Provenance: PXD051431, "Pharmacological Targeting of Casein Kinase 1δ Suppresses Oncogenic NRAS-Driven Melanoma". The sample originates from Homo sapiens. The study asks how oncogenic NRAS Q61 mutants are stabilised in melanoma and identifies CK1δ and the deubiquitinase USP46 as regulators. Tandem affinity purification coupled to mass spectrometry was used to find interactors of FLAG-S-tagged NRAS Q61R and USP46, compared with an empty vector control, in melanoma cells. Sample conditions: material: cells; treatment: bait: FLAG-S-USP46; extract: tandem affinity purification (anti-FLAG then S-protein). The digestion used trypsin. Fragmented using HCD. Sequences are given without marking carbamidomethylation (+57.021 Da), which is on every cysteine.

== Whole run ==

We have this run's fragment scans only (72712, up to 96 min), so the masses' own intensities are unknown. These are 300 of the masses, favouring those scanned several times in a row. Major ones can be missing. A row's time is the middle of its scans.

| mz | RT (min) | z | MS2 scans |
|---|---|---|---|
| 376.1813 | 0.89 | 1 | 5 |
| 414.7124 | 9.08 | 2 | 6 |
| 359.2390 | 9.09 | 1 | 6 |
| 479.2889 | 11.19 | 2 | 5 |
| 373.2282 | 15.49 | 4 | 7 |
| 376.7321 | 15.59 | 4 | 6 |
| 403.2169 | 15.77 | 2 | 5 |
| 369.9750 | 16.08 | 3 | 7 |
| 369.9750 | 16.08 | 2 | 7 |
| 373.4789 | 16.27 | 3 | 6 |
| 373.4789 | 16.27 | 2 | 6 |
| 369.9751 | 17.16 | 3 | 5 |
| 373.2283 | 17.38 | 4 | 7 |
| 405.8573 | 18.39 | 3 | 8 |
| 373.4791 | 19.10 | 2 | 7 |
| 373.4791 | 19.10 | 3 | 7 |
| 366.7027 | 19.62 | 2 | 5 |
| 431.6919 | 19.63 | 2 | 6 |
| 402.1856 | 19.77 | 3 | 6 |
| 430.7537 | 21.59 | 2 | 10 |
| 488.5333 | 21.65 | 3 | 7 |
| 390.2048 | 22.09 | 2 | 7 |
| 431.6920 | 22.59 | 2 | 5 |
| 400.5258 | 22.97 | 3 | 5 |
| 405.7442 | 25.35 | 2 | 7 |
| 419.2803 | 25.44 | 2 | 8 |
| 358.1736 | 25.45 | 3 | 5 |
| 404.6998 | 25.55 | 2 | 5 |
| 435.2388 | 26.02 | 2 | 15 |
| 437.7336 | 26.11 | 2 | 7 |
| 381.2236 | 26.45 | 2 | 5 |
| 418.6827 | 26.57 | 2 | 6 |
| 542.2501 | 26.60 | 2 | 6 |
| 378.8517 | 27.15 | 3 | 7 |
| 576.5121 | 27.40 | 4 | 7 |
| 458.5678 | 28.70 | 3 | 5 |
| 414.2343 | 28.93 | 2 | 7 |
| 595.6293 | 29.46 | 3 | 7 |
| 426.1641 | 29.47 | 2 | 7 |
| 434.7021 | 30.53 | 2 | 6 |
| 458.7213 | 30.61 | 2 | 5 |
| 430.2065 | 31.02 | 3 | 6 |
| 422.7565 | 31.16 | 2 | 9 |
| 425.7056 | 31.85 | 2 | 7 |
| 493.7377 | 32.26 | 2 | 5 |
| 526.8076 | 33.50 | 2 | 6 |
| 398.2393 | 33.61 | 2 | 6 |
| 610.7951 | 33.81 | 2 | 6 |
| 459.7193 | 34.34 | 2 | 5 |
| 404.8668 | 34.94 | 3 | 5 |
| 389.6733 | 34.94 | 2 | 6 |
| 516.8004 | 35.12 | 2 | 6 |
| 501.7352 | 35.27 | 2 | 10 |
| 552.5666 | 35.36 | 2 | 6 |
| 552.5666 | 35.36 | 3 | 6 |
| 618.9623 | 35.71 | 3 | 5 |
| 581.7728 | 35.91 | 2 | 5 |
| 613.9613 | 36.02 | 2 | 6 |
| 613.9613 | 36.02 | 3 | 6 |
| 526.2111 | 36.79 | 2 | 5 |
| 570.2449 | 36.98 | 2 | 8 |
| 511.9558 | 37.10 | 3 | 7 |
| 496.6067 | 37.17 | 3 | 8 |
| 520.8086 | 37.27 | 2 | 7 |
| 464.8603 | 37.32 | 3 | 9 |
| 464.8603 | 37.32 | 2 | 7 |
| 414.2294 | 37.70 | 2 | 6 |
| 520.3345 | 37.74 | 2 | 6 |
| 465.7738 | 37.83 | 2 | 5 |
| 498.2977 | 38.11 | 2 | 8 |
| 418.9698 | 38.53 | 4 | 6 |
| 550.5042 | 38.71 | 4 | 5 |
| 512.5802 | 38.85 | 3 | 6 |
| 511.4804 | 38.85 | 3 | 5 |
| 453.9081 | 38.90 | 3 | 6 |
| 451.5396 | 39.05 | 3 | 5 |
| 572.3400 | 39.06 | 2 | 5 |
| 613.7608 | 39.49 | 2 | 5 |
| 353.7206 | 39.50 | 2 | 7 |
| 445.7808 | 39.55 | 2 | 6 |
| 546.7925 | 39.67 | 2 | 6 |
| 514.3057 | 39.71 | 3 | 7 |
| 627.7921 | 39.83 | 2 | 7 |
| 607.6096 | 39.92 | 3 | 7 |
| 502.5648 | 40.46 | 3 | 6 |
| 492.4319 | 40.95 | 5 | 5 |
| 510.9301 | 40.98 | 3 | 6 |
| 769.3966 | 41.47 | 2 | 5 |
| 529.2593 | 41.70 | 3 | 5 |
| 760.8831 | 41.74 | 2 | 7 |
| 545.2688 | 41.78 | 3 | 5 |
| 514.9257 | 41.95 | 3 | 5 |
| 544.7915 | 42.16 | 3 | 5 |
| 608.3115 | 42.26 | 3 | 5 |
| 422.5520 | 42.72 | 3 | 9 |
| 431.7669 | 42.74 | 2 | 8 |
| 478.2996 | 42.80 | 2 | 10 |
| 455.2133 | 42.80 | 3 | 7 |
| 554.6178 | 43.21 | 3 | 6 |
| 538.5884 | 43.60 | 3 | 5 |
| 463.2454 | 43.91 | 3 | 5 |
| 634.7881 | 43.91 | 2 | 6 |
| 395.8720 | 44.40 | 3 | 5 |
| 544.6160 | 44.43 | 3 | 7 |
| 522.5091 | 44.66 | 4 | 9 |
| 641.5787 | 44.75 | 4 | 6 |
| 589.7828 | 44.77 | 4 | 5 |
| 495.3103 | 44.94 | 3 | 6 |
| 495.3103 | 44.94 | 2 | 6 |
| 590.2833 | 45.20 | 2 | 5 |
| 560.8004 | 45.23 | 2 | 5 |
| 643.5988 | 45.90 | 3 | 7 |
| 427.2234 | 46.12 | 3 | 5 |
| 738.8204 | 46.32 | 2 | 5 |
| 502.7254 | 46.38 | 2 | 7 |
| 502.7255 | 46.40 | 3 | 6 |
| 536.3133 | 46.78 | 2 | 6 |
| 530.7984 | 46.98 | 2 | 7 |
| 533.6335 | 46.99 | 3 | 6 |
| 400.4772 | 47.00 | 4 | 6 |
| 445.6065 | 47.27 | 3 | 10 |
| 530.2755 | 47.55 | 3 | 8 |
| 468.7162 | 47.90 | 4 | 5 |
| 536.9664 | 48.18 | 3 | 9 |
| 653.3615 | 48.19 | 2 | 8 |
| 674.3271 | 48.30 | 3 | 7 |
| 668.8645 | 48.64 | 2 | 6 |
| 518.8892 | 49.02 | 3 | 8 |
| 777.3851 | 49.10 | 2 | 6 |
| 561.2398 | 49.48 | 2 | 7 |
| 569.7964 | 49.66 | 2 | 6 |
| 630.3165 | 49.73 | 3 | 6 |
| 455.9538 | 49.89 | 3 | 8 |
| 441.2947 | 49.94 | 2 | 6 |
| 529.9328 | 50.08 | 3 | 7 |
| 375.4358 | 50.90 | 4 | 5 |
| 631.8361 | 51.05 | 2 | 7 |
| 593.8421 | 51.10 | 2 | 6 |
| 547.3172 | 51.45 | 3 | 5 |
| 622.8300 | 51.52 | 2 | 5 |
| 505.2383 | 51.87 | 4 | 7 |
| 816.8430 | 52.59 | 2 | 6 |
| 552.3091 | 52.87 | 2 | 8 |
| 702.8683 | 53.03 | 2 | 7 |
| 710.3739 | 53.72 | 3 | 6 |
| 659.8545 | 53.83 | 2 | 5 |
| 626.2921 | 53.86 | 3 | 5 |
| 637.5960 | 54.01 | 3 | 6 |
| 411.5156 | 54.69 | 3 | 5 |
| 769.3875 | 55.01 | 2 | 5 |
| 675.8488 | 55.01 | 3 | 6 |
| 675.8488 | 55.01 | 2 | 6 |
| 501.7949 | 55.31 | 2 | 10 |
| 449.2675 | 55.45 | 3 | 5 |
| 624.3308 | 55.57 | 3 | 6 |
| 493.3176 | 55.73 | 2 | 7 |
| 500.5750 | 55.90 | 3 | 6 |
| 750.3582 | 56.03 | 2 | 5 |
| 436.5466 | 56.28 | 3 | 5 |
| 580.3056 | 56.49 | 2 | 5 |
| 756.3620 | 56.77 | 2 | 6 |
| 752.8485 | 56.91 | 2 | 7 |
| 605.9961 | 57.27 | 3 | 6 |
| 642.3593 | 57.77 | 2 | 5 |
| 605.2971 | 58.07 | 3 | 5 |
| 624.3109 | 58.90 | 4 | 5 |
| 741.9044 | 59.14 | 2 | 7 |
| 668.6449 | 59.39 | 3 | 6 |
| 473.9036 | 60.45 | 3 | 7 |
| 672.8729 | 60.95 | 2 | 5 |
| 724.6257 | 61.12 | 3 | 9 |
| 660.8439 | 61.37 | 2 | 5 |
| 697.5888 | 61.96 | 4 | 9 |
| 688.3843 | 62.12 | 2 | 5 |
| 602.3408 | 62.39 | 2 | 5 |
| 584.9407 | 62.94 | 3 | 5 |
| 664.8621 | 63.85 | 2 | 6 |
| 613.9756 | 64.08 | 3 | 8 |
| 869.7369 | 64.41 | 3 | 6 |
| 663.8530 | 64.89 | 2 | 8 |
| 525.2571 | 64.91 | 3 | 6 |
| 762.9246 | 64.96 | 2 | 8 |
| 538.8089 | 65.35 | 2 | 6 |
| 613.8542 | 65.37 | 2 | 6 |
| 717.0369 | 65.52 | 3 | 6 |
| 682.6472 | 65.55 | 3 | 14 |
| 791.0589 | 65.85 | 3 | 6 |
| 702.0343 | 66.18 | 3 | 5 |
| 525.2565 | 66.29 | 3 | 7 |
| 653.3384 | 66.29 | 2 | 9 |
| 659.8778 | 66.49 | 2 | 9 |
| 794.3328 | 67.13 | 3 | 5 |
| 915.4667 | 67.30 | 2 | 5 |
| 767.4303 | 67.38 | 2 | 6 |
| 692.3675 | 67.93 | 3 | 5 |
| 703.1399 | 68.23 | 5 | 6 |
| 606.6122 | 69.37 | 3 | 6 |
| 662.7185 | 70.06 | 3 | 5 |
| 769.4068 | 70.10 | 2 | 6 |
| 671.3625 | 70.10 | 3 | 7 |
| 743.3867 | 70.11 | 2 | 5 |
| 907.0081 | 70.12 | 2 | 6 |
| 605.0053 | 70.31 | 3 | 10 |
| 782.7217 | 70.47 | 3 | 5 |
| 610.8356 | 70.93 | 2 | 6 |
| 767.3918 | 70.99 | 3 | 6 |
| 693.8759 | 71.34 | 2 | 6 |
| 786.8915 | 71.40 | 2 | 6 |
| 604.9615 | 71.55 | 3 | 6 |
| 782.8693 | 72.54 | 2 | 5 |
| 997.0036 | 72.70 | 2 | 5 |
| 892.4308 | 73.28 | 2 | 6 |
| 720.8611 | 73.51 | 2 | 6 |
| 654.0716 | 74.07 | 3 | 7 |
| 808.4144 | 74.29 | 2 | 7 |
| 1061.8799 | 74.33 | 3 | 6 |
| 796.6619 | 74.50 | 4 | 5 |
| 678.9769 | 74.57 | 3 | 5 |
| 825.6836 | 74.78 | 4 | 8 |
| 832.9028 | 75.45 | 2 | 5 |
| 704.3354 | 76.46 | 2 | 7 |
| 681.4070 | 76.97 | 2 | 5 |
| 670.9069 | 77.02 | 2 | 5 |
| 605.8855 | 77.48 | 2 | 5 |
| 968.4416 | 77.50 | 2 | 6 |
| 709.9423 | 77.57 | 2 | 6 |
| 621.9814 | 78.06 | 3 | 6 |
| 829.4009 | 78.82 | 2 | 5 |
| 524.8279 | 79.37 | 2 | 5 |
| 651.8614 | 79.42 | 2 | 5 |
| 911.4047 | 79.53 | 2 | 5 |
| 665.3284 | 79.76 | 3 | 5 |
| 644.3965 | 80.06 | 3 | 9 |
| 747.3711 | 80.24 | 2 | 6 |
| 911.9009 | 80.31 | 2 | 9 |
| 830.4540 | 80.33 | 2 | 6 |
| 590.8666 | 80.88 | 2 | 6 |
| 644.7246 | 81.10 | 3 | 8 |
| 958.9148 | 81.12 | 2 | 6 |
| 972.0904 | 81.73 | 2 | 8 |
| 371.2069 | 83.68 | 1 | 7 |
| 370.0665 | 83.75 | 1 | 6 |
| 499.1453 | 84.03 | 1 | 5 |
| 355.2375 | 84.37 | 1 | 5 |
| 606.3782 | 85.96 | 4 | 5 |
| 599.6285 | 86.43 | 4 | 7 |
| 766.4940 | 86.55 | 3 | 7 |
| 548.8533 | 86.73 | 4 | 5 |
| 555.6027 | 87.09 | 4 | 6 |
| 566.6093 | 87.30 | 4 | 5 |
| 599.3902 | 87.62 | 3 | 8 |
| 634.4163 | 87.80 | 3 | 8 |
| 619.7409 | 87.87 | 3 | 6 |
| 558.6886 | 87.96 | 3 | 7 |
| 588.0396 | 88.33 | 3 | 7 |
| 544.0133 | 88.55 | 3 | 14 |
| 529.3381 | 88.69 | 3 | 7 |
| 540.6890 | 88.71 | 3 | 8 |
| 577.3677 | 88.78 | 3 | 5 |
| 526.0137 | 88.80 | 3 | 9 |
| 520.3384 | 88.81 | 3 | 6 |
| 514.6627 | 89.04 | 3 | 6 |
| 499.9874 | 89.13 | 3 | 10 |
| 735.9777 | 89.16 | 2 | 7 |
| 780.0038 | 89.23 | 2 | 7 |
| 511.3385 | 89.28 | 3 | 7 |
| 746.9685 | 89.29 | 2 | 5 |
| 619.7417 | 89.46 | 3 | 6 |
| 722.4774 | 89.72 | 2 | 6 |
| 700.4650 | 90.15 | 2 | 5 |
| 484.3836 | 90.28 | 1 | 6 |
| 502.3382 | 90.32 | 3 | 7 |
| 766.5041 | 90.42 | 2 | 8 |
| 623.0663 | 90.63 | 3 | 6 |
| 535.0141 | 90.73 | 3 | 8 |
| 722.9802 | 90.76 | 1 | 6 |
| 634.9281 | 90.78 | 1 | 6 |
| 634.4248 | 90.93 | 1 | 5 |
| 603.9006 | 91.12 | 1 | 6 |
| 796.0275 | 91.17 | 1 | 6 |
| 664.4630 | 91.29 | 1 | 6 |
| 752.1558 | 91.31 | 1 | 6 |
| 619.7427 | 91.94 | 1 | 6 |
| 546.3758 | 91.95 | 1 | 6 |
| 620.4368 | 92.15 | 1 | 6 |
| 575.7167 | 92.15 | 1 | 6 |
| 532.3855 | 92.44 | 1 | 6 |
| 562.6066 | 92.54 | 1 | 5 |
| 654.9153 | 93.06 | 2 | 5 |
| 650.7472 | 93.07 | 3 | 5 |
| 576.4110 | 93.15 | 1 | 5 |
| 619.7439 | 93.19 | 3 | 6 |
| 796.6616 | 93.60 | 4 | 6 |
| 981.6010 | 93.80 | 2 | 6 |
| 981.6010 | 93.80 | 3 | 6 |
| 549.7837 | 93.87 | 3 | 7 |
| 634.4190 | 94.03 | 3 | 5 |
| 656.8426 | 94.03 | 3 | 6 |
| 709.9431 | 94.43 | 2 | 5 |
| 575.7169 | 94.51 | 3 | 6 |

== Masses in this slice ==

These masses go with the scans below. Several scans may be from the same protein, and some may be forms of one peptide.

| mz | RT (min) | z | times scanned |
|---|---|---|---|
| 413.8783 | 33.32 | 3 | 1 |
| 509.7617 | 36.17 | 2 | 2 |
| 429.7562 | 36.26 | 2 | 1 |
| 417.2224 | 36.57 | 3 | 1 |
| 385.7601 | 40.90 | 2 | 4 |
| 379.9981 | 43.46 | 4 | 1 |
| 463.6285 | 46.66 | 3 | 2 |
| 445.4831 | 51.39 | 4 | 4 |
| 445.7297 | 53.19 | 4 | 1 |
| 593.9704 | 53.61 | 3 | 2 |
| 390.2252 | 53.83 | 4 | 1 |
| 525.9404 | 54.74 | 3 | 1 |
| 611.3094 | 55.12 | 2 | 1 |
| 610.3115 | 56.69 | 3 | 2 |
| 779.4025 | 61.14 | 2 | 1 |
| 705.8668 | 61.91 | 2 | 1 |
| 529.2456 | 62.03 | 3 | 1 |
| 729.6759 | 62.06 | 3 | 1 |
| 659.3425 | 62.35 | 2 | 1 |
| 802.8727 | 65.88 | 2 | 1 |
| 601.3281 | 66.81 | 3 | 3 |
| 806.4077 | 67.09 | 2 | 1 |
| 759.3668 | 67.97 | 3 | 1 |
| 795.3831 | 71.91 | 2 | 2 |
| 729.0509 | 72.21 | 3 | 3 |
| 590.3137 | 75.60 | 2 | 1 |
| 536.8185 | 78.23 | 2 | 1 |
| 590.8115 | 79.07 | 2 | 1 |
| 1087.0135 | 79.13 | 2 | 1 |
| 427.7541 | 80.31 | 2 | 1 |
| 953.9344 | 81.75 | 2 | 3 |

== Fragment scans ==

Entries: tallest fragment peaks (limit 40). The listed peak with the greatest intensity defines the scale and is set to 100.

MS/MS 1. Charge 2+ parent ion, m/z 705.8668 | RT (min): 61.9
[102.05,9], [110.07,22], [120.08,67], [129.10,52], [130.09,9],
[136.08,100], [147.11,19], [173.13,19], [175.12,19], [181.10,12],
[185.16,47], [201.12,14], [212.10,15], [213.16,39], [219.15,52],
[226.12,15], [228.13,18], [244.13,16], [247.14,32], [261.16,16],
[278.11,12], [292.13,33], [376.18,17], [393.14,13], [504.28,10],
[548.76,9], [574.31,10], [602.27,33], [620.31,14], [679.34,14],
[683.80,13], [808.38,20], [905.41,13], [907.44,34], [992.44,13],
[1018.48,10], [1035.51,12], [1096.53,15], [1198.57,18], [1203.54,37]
ID: VLYQVEGFVDKN
Chance of being right: 0.99
From: Unconventional myosin-Ib (MYO1B, O43795)
Fragment annotation:
y2 261.16
y3 376.18
y6 679.34
y7 808.38
y8 907.44
y9 1035.51
y10 1198.57
b2 213.16
b4 504.28
y2-NH3 244.13
y9-NH3 1018.48
a2 185.16
int(FV-CO) 219.15
int(QV) 228.13
int(FV) 247.14
int(YQ) 292.13
immonium E 102.05
immonium F 120.08
immonium Y 136.08

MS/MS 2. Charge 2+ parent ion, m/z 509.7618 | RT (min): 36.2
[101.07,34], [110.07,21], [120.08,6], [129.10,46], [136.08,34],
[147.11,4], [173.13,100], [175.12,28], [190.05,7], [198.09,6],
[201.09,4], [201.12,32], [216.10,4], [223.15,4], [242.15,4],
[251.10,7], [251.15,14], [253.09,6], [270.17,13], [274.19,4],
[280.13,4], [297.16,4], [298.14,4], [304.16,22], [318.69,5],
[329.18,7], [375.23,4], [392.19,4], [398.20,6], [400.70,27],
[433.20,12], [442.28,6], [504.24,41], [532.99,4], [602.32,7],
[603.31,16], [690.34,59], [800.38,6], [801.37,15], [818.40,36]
ID: SLQSVAEER
Chance of being right: 0.99
From: Large ribosomal subunit protein eL15 (RPL15, P61313)
Fragment annotation:
y1 175.12
y2 304.16
y3 433.20
y4 504.24
y5 603.31
y6 690.34
y7 818.40
b2 201.12
b3 329.18
y7-H2O 800.38
y7-NH3 801.37
y7-H2O(2+) 400.70
b4-H2O 398.20
a2 173.13
int(QS-H2O) 198.09
int(AE) 201.09
int(QS) 216.10
int(LQ) 242.15
immonium Q 101.07

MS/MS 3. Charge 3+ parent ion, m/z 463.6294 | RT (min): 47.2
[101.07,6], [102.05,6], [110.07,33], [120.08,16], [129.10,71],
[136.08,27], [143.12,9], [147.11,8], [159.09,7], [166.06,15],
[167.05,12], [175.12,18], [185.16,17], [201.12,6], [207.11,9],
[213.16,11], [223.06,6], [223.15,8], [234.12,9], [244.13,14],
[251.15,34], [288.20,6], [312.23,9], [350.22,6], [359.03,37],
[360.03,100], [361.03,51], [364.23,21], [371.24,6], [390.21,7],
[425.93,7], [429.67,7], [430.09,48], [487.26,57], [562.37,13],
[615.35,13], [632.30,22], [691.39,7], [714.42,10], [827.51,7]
ID: IHLVVLVKPSGAR
Chance of being right: 0.99
From: Coxsackievirus and adenovirus receptor (CXADR, P78310)
Fragment annotation:
y1 175.12
y4 390.21
y5 487.26
y5(2+) 244.13
y6 615.35
y7 714.42
y8 827.51
y12(3+) 425.93
b2 251.15
b3 364.23
b5 562.37
a2 223.15
int(LVV) 312.23
int(HLV) 350.22
immonium H 110.07

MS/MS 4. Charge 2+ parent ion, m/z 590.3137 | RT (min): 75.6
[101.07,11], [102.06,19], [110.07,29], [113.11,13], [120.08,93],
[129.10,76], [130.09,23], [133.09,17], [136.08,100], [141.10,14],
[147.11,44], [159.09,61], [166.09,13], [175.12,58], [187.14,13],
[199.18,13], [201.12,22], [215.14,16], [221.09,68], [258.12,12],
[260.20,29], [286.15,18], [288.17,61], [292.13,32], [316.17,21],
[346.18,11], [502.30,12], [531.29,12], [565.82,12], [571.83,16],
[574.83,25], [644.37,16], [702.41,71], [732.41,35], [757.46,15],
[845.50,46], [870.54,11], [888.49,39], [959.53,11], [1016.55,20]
ID: YGAWLSLVDR
Chance of being right: 0.99
From: Solute carrier family 12 member 9 (SLC12A9, Q9BXP2)
Fragment annotation:
y1 175.12
y4 502.30
y6 702.41
y7 888.49
y8 959.53
y9 1016.55
b2 221.09
b3 292.13
immonium Y 136.08
immonium W 159.09

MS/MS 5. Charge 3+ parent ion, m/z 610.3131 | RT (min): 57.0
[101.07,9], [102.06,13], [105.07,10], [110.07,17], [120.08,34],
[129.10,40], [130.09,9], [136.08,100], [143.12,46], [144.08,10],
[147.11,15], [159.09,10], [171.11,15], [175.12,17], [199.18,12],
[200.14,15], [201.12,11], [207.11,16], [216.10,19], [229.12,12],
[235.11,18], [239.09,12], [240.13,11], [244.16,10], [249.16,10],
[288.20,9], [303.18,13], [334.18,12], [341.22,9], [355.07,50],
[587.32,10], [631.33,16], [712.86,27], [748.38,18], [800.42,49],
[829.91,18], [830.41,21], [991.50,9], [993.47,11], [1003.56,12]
ID: GIYAYGFEKPSAIQ[Deamidated]QR
Chance of being right: 0.80
From: Eukaryotic initiation factor 4A-I (EIF4A1, P60842) (or a close relative), if the peptide is right
Fragment annotation:
y1 175.12
y2 303.18
y7 800.42
y11(2+) 631.33
y12(2+) 712.86
y13(2+) 748.38
y14(2+) 829.91
b2 171.11
b3 334.18
a2 143.12
int(YA-CO) 207.11
int(YA) 235.11
immonium Q 101.07
immonium E 102.06
immonium F 120.08
immonium Y 136.08
y14(2+) isotope 830.41

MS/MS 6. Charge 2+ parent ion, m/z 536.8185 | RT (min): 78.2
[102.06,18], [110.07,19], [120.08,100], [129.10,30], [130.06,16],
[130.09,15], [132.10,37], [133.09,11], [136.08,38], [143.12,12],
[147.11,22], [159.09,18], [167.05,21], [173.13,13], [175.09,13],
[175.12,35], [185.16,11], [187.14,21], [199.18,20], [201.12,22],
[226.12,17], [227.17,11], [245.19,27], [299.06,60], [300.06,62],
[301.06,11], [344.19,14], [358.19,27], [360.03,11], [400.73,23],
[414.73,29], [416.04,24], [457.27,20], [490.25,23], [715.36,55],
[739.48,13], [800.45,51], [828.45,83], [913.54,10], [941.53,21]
ID: FWRPQLLL
Chance of being right: 0.98
From: Solute carrier family 12 member 9 (SLC12A9, Q9BXP2)
Fragment annotation:
y1 132.10
y2 245.19
y6 739.48
b3 490.25
b5 715.36
b5(2+) 358.19
b6 828.45
b6(2+) 414.73
b7 941.53
y2-H2O 227.17
a6 800.45
a7 913.54
int(PQ) 226.12
immonium F 120.08
immonium W 159.09

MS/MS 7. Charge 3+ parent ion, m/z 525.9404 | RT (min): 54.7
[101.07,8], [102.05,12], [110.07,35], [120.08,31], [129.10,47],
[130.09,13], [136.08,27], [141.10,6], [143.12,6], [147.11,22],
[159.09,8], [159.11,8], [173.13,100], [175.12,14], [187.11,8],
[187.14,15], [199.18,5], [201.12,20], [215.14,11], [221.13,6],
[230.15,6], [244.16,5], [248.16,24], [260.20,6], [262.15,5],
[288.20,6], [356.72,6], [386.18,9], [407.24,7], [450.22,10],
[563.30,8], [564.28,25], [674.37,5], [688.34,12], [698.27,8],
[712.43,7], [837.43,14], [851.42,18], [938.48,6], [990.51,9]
ID: SLTFHGQELLSDTK
Chance of being right: 0.99
From: ATP-binding cassette sub-family F member 2 (ABCF2, Q9UG63)
Fragment annotation:
y1 147.11
y2 248.16
y4 450.22
y5 563.30
y9 990.51
y10(2+) 564.28
y12(2+) 688.34
b2 201.12
y1-H2O 129.10
y1-NH3 130.09
y2-H2O 230.15
a2 173.13
int(LT-CO) 187.14
int(LT) 215.14
int(TFH) 386.18
immonium Q 101.07
immonium E 102.05
immonium H 110.07
immonium F 120.08

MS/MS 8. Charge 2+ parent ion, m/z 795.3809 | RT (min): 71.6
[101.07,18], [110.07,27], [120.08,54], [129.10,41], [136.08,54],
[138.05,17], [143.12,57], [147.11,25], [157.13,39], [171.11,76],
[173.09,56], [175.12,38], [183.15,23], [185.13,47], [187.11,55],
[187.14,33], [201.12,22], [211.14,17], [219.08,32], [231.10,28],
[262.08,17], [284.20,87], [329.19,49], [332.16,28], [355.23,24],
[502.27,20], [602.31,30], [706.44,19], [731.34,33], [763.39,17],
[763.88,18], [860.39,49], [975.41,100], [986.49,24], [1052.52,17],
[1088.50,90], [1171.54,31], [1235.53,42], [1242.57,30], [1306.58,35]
ID: GILAM[Oxidation]LDEECLRPG
Chance of being right: 0.90
From: Unconventional myosin-Ib (MYO1B, O43795) (or a close relative)
Fragment annotation:
y2 173.09
y3 329.19
y5 602.31
y6 731.34
y7 860.39
y8 975.41
y9 1088.50
y10 1235.53
y11 1306.58
b2 171.11
b3 284.20
b4 355.23
b5 502.27
y10-CH4SO 1171.54
y11-CH4SO 1242.57
a2 143.12
parent-CH4SO(2+) 763.39
int(LA-CO) 157.13
int(LA) 185.13
int(AM[Oxidation]) 219.08
int(LAM[Oxidation]) 332.16
parent-CH4SO(2+) isotope 763.88

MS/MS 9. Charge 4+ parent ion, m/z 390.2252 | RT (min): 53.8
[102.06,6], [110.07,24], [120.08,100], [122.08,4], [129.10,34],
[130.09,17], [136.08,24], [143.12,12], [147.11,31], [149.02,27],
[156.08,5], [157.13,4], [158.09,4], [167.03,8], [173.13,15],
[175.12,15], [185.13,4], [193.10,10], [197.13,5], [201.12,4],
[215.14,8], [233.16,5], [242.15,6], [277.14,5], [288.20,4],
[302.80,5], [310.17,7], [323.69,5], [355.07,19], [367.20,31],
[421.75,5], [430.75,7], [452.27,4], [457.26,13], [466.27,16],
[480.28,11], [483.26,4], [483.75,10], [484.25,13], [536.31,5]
ID: PSKPVHLTAFLGYK
Chance of being right: 0.99
From: Large ribosomal subunit protein uL3 (RPL3, P39023)
Fragment annotation:
y1 147.11
y2 310.17
y3 367.20
y4 480.28
b6(2+) 323.69
b8(2+) 430.75
b9(2+) 466.27
y1-H2O 129.10
y1-NH3 130.09
b8-H2O(2+) 421.75
b9-H2O(2+) 457.26
int(PV) 197.13
int(LT) 215.14
immonium H 110.07
immonium F 120.08
immonium Y 136.08

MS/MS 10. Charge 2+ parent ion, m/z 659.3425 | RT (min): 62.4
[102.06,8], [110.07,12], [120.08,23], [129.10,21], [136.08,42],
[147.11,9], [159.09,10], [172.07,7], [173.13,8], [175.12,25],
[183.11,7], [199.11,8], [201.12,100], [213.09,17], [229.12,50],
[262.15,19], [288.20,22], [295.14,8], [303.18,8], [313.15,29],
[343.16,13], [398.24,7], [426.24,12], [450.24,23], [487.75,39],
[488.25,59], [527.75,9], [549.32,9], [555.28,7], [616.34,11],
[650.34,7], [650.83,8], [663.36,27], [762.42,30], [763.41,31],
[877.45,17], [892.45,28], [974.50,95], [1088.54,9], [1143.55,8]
ID: [Formyl]-LGNIEFKPESR
Chance of being right: 0.85
From: Unconventional myosin-Ib (MYO1B, O43795)
Fragment annotation:
y1 175.12
y2 262.15
y4 488.25
y5 616.34
y6 763.41
y7 892.45
b2 199.11
b3 313.15
b4 426.24
b5 555.28
b3-H2O 295.14
a4 398.24
parent-H2O(2+) 650.34
parent-NH3(2+) 650.83
immonium E 102.06
immonium F 120.08

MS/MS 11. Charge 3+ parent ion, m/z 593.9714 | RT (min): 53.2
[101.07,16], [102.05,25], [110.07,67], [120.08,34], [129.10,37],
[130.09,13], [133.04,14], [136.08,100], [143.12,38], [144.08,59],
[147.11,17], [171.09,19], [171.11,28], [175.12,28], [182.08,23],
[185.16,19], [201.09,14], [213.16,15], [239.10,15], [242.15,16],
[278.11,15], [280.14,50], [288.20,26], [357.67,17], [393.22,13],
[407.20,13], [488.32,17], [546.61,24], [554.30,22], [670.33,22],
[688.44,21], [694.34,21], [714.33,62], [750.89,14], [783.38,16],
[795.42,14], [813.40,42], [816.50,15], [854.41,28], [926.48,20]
ID: AAHIFNEALVCHQ[Deamidated]IR
Chance of being right: 0.98
From: Unconventional myosin-Ib (MYO1B, O43795)
Fragment annotation:
y1 175.12
y2 288.20
y4 554.30
y5 714.33
y5(2+) 357.67
y6 813.40
y6(2+) 407.20
y7 926.48
y11(2+) 694.34
y12(2+) 750.89
y13(3+) 546.61
b3 280.14
b4 393.22
b7 783.38
b8 854.41
int(LV-CO) 185.16
int(EA) 201.09
int(LV) 213.16
immonium E 102.05
immonium H 110.07
immonium F 120.08
immonium C(cam) 133.04

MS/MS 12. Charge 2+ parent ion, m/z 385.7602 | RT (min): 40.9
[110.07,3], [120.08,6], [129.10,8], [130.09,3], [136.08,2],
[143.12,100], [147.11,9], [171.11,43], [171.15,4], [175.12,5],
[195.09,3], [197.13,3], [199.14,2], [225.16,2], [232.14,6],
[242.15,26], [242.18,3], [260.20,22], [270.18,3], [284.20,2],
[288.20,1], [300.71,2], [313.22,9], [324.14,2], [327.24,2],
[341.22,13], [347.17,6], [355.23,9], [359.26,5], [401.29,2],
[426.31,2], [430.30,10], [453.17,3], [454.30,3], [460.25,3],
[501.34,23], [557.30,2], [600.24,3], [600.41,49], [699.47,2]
ID: AVVAAVLK
Chance of being right: 0.99
From: Unconventional myosin-Ib (MYO1B, O43795)
Fragment annotation:
y1 147.11
y2 260.20
y3 359.26
y4 430.30
y5 501.34
y6 600.41
y6(2+) 300.71
y7 699.47
b2 171.11
b3 270.18
b4 341.22
y1-H2O 129.10
y1-NH3 130.09
a2 143.12
a3 242.18
a4 313.22
int(VV-CO) 171.15
int(VV) 199.14
int(VAA) 242.15
int(AVL) 284.20
int(AAVL) 355.23

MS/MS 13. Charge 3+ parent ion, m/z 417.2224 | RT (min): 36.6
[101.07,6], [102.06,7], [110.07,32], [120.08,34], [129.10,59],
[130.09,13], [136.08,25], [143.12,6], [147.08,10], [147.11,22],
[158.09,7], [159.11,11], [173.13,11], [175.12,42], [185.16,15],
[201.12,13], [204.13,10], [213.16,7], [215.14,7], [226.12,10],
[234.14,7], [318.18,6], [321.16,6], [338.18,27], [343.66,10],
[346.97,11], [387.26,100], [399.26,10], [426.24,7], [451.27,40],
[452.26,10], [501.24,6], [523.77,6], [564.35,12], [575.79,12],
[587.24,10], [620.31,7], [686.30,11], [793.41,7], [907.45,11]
ID: VDKNNDLLYR
Chance of being right: 0.99
From: Unconventional myosin-Ib (MYO1B, O43795)
Fragment annotation:
y1 175.12
y2 338.18
y3 451.27
y4 564.35
y6 793.41
y7 907.45
y9(2+) 575.79
b6 686.30
b6(2+) 343.66
y1-NH3 158.09
y2-NH3 321.16
immonium Y 136.08

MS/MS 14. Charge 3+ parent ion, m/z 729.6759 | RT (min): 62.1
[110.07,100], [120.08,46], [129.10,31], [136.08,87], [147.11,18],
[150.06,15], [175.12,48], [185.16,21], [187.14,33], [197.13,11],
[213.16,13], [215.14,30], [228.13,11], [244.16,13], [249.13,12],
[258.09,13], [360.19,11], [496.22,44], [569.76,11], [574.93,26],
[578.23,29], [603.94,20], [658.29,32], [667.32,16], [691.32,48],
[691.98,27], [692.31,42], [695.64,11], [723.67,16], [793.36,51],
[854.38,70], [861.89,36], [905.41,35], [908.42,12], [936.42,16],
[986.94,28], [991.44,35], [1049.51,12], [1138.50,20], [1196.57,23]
ID: LTYSHGNYLFHYICQDR
Chance of being right: 0.99
From: Vesicle-associated membrane protein 7 (VAMP7, P51809)
Fragment annotation:
y1 175.12
y4 578.23
y5 691.32
y6 854.38
y7 991.44
y7(2+) 496.22
y8 1138.50
y8(2+) 569.76
y12(2+) 793.36
y13(2+) 861.89
y14(2+) 905.41
y14(3+) 603.94
y15(2+) 986.94
y15(3+) 658.29
y16(3+) 691.98
b2 215.14
b8 936.42
b9 1049.51
b10 1196.57
b11(2+) 667.32
b2-H2O 197.13
b3-H2O 360.19
a2 187.14
a8 908.42
parent-H2O(3+) 723.67
immonium H 110.07
immonium F 120.08
immonium Y 136.08
y16(3+) isotope 692.31

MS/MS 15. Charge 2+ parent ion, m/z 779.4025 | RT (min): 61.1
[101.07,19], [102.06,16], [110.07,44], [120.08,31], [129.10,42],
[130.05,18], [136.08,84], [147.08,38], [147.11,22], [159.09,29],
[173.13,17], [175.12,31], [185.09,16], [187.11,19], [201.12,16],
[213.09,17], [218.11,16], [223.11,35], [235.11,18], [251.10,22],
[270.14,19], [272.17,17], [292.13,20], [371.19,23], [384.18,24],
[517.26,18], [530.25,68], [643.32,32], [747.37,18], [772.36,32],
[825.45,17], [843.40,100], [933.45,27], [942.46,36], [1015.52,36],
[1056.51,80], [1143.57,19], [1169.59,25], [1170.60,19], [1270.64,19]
ID: VSTTLNVAQ[Deamidated]AYYAR
Chance of being right: 0.99
From: Unconventional myosin-Ib (MYO1B, O43795)
Fragment annotation:
y1 175.12
y5 643.32
y6 772.36
y7 843.40
y8 942.46
y9 1056.51
y10 1169.59
y11 1270.64
b2 187.11
b3-H2O 270.14
b4-H2O 371.19
int(AY) 235.11
immonium Y 136.08

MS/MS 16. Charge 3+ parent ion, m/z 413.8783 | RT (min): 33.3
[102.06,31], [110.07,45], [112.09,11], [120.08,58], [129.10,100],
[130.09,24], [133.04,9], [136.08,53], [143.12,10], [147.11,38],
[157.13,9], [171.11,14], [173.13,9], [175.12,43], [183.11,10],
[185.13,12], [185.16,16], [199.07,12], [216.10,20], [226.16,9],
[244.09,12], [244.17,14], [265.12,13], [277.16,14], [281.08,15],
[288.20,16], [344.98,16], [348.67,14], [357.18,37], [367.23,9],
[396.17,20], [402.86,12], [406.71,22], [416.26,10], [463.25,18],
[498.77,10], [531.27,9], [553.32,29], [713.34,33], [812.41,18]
ID: NEALVCHQIR
Chance of being right: 0.99
From: Unconventional myosin-Ib (MYO1B, O43795)
Fragment annotation:
y1 175.12
y2 288.20
y3 416.26
y4 553.32
y4(2+) 277.16
y5 713.34
y5(2+) 357.18
y6 812.41
y6(2+) 406.71
y7(2+) 463.25
y8(2+) 498.77
b2 244.09
y5-NH3(2+) 348.67
a2 216.10
immonium E 102.06
immonium H 110.07
immonium R-NH3 112.09
immonium C(cam) 133.04

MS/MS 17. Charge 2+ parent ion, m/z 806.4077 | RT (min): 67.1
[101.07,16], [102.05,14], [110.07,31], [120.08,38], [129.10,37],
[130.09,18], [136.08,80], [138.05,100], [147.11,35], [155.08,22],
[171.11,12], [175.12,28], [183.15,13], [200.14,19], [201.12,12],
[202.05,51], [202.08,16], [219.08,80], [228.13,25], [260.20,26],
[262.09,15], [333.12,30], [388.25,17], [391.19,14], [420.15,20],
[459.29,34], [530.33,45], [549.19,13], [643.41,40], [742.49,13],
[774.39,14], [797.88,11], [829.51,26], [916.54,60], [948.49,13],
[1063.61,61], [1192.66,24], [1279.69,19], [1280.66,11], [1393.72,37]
ID: AM[Oxidation]NSEFSSVLAAQLK
Chance of being right: 0.99
From: Vesicle-associated membrane protein 7 (VAMP7, P51809)
Fragment annotation:
y1 147.11
y2 260.20
y3 388.25
y4 459.29
y5 530.33
y6 643.41
y7 742.49
y8 829.51
y9 916.54
y10 1063.61
y11 1192.66
y12 1279.69
y13 1393.72
b2 219.08
b3 333.12
b4 420.15
b5 549.19
y1-H2O 129.10
y1-NH3 130.09
b2-CH4SO 155.08
int(NS) 202.08
int(M[Oxidation]N) 262.09
immonium Q 101.07
immonium E 102.05
immonium F 120.08

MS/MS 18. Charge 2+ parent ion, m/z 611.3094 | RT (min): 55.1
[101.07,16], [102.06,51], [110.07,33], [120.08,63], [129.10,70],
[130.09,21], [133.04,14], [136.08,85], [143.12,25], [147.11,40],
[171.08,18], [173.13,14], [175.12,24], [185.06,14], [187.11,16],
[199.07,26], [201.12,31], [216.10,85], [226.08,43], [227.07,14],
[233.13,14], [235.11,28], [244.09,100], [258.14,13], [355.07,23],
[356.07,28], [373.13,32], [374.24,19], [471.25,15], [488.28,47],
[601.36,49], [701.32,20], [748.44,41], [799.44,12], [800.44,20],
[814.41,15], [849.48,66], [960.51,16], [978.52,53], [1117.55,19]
ID: NEETFINNLK
Chance of being right: 0.99
From: Unconventional myosin-Ib (MYO1B, O43795)
Fragment annotation:
y1 147.11
y3 374.24
y4 488.28
y5 601.36
y6 748.44
y7 849.48
y8 978.52
b2 244.09
b3 373.13
y1-H2O 129.10
y1-NH3 130.09
y4-NH3 471.25
y8-H2O 960.51
b2-H2O 226.08
b2-NH3 227.07
a2 216.10
immonium E 102.06
immonium F 120.08

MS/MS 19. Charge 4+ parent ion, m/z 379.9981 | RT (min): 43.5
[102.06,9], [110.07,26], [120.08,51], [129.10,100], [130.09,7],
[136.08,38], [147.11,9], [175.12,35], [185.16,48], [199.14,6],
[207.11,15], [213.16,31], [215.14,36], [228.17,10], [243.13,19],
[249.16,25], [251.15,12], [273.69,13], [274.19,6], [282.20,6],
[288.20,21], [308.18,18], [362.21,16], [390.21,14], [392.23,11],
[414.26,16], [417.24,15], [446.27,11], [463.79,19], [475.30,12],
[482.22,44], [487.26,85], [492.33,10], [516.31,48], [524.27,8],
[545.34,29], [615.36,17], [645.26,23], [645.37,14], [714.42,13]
Against scan 3, the neutral mass is about 128.10 Da heavier. Recurring here: that scan's y1, y4, y5, y6 and y7. Moved by the same mass, divided by the ion's charge: scan 3's b3 to 492.33 (b4 here), y5(2+) to 308.18 (y6(2+) here).
ID: KIHLVVLVKPSGAR
Chance of being right: 0.99
From: Coxsackievirus and adenovirus receptor (CXADR, P78310)
Fragment annotation:
y1 175.12
y4 390.21
y5 487.26
y6 615.36
y6(2+) 308.18
y7 714.42
y8(2+) 414.26
y9(2+) 463.79
b4 492.33
b3-NH3 362.21
b4-NH3 475.30
immonium H 110.07

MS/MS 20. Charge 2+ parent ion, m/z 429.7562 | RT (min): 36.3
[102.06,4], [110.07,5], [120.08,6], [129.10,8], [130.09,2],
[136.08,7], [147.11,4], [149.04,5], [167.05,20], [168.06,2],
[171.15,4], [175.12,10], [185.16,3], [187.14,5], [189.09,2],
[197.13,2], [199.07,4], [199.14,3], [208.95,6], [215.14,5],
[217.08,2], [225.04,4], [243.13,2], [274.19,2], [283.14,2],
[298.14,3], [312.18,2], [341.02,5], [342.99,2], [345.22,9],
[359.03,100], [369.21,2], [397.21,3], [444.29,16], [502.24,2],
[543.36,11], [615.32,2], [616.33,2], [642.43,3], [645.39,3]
ID: ESVVVAVR
Chance of being right: 0.99
From: Diacylglycerol lipase-beta (DAGLB, Q8NCG7)
Fragment annotation:
y1 175.12
y2 274.19
y3 345.22
y4 444.29
y5 543.36
y6 642.43
b2 217.08
b2-H2O 199.07
b3-H2O 298.14
b4-H2O 397.21
a1 102.06
a2 189.09

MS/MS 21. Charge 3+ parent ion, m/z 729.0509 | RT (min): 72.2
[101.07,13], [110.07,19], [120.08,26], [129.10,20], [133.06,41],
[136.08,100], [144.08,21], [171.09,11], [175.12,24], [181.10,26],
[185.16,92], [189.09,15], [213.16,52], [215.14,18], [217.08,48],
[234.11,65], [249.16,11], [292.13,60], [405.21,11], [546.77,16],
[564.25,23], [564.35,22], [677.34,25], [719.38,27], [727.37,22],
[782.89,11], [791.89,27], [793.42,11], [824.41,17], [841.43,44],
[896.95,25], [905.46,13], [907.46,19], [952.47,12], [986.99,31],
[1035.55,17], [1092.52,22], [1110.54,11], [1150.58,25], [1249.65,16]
Compared with scan 13, the neutral mass is about 935.49 Da heavier. Shared peaks include that scan's y1, y4, y6 and y7.
ID: VLYQVEGFVDKNNDLLYR
Chance of being right: 0.99
From: Unconventional myosin-Ib (MYO1B, O43795)
Fragment annotation:
y1 175.12
y4 564.35
y6 793.42
y7 907.46
y10 1249.65
y12(2+) 727.37
y13(2+) 791.89
y14(2+) 841.43
y15(2+) 905.46
y16(2+) 986.99
b2 213.16
b9 1035.55
b10 1150.58
y13-H2O(2+) 782.89
y15-NH3(2+) 896.95
a2 185.16
int(YQ) 292.13
int(LYQ) 405.21
immonium Q 101.07
immonium F 120.08
immonium Y 136.08

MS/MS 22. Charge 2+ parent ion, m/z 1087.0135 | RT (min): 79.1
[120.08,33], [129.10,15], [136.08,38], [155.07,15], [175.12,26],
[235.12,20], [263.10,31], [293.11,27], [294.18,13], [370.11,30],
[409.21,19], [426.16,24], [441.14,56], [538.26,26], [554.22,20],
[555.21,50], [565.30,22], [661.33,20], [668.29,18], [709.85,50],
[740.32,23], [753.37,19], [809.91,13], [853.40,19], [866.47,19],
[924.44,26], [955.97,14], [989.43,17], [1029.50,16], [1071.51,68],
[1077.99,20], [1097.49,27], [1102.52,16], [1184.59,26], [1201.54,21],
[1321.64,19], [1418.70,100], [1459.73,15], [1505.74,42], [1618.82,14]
ID: N[Deamidated]FYELSPHIFALSDEAYR
Chance of being right: 0.99
From: Unconventional myosin-Ib (MYO1B, O43795)
Fragment annotation:
y1 175.12
y4 538.26
y6 740.32
y7 853.40
y8 924.44
y9 1071.51
y10 1184.59
y11(2+) 661.33
y12 1418.70
y12(2+) 709.85
y13 1505.74
y13(2+) 753.37
y14 1618.82
y14(2+) 809.91
y16(2+) 955.97
y17(2+) 1029.50
b2 263.10
b3 426.16
b4 555.21
b5 668.29
b8 989.43
b9 1102.52
int(PH) 235.12
int(YE) 293.11
immonium F 120.08
immonium Y 136.08

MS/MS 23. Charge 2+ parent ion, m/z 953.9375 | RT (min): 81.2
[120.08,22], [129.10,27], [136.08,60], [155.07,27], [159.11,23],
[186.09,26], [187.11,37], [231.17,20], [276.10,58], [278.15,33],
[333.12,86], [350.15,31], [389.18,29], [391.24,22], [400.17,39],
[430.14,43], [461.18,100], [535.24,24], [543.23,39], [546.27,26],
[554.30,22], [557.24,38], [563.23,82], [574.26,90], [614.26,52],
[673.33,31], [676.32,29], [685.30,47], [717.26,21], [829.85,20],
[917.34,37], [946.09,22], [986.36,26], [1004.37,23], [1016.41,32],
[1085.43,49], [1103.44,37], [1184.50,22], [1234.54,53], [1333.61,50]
ID: NAM[Oxidation]QIVGFMDHEAESVL
Chance of being right: 0.90
From: Unconventional myosin-Ib (MYO1B, O43795)
Fragment annotation:
y2 231.17
y11 1234.54
y12 1333.61
b2 186.09
b3 333.12
b4 461.18
b5 574.26
b6 673.33
b5-NH3 557.24
b15-H2O(2+) 829.85
a5 546.27
int(M[Oxidation]QI) 389.18
immonium F 120.08

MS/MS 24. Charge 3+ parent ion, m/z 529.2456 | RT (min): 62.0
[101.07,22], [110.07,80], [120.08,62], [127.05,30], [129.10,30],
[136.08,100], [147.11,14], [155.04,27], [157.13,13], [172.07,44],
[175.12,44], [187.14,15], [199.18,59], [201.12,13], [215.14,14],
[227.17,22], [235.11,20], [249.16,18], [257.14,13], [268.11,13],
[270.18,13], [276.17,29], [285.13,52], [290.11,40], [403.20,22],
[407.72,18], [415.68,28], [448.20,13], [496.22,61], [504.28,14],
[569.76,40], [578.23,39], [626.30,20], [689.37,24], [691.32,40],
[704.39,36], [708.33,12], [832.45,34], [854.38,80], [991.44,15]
Against scan 14, this peptide measures about 601.29 Da lighter. Shared peaks include scan 14's y1, y4, y5, y6, y7, y7(2+) and y8(2+).
ID: GNYLFHYICQDR
Chance of being right: 0.99
From: Vesicle-associated membrane protein 7 (VAMP7, P51809)
Fragment annotation:
y1 175.12
y4 578.23
y5 691.32
y6 854.38
y7 991.44
y7(2+) 496.22
y8(2+) 569.76
y9(2+) 626.30
b2 172.07
b2-NH3 155.04
int(FH-CO) 257.14
int(FH) 285.13
int(FHY) 448.20
immonium Q 101.07
immonium H 110.07
immonium F 120.08
immonium Y 136.08

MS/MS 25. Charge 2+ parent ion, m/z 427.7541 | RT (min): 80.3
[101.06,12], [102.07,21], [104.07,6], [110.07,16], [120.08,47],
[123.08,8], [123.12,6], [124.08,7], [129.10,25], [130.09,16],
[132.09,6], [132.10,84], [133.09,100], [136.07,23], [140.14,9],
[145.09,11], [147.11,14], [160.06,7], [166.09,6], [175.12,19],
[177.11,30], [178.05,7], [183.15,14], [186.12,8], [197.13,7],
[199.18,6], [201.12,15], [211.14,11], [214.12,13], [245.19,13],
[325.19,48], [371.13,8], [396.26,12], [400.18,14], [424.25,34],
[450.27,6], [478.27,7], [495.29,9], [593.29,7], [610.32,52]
ID: PLNVADLI
Chance of being right: 0.99
From: Eukaryotic initiation factor 4A-I (EIF4A1, P60842)
Fragment annotation:
y1 132.10
y2 245.19
b2 211.14
b3 325.19
b4 424.25
b5 495.29
b6 610.32
b5-NH3 478.27
b6-NH3 593.29
a2 183.15
a4 396.26
int(NVAD) 400.18

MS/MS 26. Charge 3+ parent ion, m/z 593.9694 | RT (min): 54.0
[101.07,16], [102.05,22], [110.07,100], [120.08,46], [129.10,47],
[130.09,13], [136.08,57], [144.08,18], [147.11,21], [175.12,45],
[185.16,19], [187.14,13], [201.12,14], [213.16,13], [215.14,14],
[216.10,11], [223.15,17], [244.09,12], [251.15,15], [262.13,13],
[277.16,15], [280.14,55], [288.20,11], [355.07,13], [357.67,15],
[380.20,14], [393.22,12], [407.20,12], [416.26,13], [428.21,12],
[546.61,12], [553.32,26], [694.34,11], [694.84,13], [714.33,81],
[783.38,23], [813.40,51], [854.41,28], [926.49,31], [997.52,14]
Same precursor as scan 11. Shared peaks include scan 11's y2, y5, y5(2+), y6, y6(2+), y7, y11(2+) and y13(3+).
ID: AAHIFNEALVCHQ[Deamidated]IR
Chance of being right: 0.80
From: Unconventional myosin-Ib (MYO1B, O43795), if the peptide is right
Fragment annotation:
y1 175.12
y2 288.20
y5 714.33
y5(2+) 357.67
y6 813.40
y6(2+) 407.20
y7 926.49
y8 997.52
y11(2+) 694.34
y13(3+) 546.61
b3 280.14
b4 393.22
b7 783.38
b8 854.41
b3-H2O 262.13
int(LV-CO) 185.16
int(LV) 213.16
int(NE-CO) 216.10
int(HI-CO) 223.15
int(NE) 244.09
int(HI) 251.15
immonium E 102.05
immonium H 110.07
immonium F 120.08
y11(2+) isotope 694.84

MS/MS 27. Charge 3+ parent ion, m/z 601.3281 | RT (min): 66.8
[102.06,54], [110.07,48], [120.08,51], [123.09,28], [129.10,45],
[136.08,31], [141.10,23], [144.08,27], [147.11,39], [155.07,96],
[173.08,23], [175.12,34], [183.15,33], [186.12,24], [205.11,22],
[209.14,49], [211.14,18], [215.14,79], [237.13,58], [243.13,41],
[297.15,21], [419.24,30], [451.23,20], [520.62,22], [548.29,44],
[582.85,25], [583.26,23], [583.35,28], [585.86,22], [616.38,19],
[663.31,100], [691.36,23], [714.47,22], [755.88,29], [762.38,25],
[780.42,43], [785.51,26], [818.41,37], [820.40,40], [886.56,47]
ID: LEPLNEETFINNLKK
Chance of being right: 0.60
From: Unconventional myosin-Ib (MYO1B, O43795), if the peptide is right
Fragment annotation:
y1 147.11
y5 616.38
y13(2+) 780.42
y13(3+) 520.62
b2 243.13
y1-H2O 129.10
a2 215.14
immonium E 102.06
immonium F 120.08

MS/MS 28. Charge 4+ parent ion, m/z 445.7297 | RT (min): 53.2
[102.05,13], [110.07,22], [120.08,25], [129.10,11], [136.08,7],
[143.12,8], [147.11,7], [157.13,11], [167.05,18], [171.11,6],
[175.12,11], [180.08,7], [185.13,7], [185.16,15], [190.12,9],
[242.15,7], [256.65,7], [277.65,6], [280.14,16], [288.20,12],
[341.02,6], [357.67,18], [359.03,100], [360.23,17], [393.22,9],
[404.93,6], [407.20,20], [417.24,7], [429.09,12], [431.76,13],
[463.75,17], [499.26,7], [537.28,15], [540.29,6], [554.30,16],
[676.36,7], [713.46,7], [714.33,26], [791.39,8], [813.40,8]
The same neutral mass as scan 11, in a different charge state and at about the same time. Recurring here: scan 11's b4, y1, y2, y4, y5, y5(2+), y6 and y6(2+).
ID: AAHIFNEALVCHQ[Deamidated]IR
Chance of being right: 0.99
From: Unconventional myosin-Ib (MYO1B, O43795)
Fragment annotation:
y1 175.12
y2 288.20
y3 417.24
y4 554.30
y4(2+) 277.65
y5 714.33
y5(2+) 357.67
y6 813.40
y6(2+) 407.20
y7(2+) 463.75
y8(2+) 499.26
b3 280.14
b4 393.22
b5 540.29
y4-NH3 537.28
int(AL-CO) 157.13
int(AL) 185.13
immonium E 102.05
immonium H 110.07
immonium F 120.08

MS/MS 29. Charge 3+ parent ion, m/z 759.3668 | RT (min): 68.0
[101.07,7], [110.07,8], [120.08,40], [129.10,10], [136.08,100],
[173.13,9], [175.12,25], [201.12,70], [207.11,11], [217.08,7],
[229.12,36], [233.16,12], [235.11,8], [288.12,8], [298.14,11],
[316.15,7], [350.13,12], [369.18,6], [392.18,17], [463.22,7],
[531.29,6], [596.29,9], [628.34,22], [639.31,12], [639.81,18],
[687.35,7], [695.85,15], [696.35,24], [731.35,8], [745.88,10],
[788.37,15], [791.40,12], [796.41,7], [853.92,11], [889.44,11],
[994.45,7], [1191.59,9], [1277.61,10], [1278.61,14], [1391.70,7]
ID: no confident match

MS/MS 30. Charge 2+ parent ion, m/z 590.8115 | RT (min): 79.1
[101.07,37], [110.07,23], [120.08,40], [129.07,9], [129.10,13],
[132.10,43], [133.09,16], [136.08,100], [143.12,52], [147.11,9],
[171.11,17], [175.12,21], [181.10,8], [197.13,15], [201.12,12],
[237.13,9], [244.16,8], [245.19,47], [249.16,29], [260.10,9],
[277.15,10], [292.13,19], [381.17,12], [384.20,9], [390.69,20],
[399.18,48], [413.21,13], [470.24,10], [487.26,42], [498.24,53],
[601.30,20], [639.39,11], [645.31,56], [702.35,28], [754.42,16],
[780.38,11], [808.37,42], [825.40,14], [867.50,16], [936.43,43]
ID: NFHVFYQLL
Chance of being right: 0.99
From: Unconventional myosin-Ib (MYO1B, O43795)
Fragment annotation:
y1 132.10
y2 245.19
b3 399.18
b4 498.24
b5 645.31
b6 808.37
b7 936.43
b3-H2O 381.17
a6 780.38
int(HV) 237.13
int(YQ) 292.13
int(FHV) 384.20
immonium Q 101.07
immonium H 110.07
immonium F 120.08
immonium Y 136.08

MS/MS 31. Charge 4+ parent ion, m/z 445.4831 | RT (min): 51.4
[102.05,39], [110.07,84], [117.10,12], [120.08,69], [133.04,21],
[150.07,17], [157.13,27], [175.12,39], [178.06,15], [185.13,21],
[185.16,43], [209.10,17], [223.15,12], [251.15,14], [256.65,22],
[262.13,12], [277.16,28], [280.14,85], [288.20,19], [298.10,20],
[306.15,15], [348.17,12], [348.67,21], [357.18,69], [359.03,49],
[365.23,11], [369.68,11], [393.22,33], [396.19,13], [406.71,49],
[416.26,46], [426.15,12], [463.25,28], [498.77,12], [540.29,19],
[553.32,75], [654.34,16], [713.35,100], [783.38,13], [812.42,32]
Compared with scan 28, the neutral mass is about 0.99 Da lighter. Shared peaks include that scan's b3, b4, b5, y1 and y2. Shifted by that mass, divided by the ion's charge: scan 28's y3 to 416.26, y4 to 553.32, y4(2+) to 277.16, y5 to 713.35, y5(2+) to 357.18.
ID: AAHIFNEALVCHQIR
Chance of being right: 0.99
From: Unconventional myosin-Ib (MYO1B, O43795)
Fragment annotation:
y1 175.12
y2 288.20
y3 416.26
y4 553.32
y4(2+) 277.16
y5 713.35
y5(2+) 357.18
y6 812.42
y6(2+) 406.71
y7(2+) 463.25
y8(2+) 498.77
b3 280.14
b4 393.22
b5 540.29
b6 654.34
b7 783.38
y5-NH3(2+) 348.67
b3-H2O 262.13
a4 365.23
int(AL-CO) 157.13
int(AL) 185.13
int(AH) 209.10
int(HI-CO) 223.15
int(HI) 251.15
int(CH) 298.10
int(CHQ) 426.15
immonium E 102.05
immonium H 110.07
immonium F 120.08
immonium C(cam) 133.04

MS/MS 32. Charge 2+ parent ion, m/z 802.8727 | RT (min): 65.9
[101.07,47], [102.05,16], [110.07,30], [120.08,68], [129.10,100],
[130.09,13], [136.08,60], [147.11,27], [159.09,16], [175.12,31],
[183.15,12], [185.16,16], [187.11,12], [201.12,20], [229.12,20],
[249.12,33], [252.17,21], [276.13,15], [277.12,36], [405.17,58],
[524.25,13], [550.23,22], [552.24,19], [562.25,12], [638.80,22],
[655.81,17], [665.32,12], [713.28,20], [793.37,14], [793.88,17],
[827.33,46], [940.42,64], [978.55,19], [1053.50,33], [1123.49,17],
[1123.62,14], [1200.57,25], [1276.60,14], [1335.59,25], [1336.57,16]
ID: FEQFIINYCNEK
Chance of being right: 0.99
From: Unconventional myosin-Ib (MYO1B, O43795)
Fragment annotation:
y1 147.11
y4 550.23
y5 713.28
y6 827.33
y7 940.42
y8 1053.50
y9 1200.57
b2 277.12
b3 405.17
b4 552.24
b5 665.32
y1-H2O 129.10
y1-NH3 130.09
y10-H2O(2+) 655.81
a2 249.12
a4 524.25
int(QF) 276.13
immonium Q 101.07
immonium E 102.05
immonium F 120.08
immonium Y 136.08

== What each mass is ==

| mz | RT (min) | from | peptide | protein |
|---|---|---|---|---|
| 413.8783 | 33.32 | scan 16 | NEALVCHQIR | MYO1B |
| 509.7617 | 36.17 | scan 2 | SLQSVAEER | RPL15 |
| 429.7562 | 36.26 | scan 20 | ESVVVAVR | DAGLB |
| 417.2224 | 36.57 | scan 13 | VDKNNDLLYR | MYO1B |
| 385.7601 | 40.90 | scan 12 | AVVAAVLK | MYO1B |
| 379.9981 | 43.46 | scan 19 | KIHLVVLVKPSGAR | CXADR |
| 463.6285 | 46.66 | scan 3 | IHLVVLVKPSGAR | CXADR |
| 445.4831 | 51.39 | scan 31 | AAHIFNEALVCHQIR | MYO1B |
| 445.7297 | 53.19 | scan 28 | AAHIFNEALVCHQ[Deamidated]IR | MYO1B |
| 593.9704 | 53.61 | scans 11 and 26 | AAHIFNEALVCHQ[Deamidated]IR | MYO1B |
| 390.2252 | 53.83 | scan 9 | PSKPVHLTAFLGYK | RPL3 |
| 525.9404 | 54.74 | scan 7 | SLTFHGQELLSDTK | ABCF2 |
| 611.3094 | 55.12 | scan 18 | NEETFINNLK | MYO1B |
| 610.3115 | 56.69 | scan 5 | GIYAYGFEKPSAIQ[Deamidated]QR (uncertain) | EIF4A1 (or a close relative), if the peptide is right |
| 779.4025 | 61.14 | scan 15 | VSTTLNVAQ[Deamidated]AYYAR | MYO1B |
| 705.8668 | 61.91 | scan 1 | VLYQVEGFVDKN | MYO1B |
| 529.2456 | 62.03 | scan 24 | GNYLFHYICQDR | VAMP7 |
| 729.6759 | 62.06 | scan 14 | LTYSHGNYLFHYICQDR | VAMP7 |
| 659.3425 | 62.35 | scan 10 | [Formyl]-LGNIEFKPESR | MYO1B |
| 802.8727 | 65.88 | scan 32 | FEQFIINYCNEK | MYO1B |
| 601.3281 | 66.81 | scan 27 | LEPLNEETFINNLKK (uncertain) | MYO1B, if the peptide is right |
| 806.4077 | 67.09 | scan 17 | AM[Oxidation]NSEFSSVLAAQLK | VAMP7 |
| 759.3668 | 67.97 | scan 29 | unknown | - |
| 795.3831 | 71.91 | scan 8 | GILAM[Oxidation]LDEECLRPG | MYO1B (or a close relative) |
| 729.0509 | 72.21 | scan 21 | VLYQVEGFVDKNNDLLYR | MYO1B |
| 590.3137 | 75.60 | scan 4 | YGAWLSLVDR | SLC12A9 |
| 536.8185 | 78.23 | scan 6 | FWRPQLLL | SLC12A9 |
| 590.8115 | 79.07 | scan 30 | NFHVFYQLL | MYO1B |
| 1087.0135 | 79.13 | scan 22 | N[Deamidated]FYELSPHIFALSDEAYR | MYO1B |
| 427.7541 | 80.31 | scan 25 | PLNVADLI | EIF4A1 |
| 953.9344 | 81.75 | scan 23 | NAM[Oxidation]QIVGFMDHEAESVL | MYO1B |

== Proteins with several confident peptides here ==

- Scans 1, 8, 10, 11, 12, 13, 15, 16, 18, 21, 22, 23, 28, 30, 31 and 32: 14 peptides of Unconventional myosin-Ib (MYO1B, O43795). These scans cover residues 27-36, 76-93, 204-212, 256-291, 336-349, 399-410, 455-468, 519-536 and 603-617 of its 1136 residues. 1 of the peptides could also come from a close relative. Scans 26 and 27 may belong here too.
- Scans 3 and 19: 2 peptides of Coxsackievirus and adenovirus receptor (CXADR, P78310). These scans cover residues 132-145 of its 365 residues.
- Scans 4 and 6: 2 peptides of Solute carrier family 12 member 9 (SLC12A9, Q9BXP2). These scans cover residues 529-536 and 582-591 of its 914 residues.
- Scans 14, 17 and 24: 3 peptides of Vesicle-associated membrane protein 7 (VAMP7, P51809). These scans cover residues 43-59 and 101-115 of its 220 residues.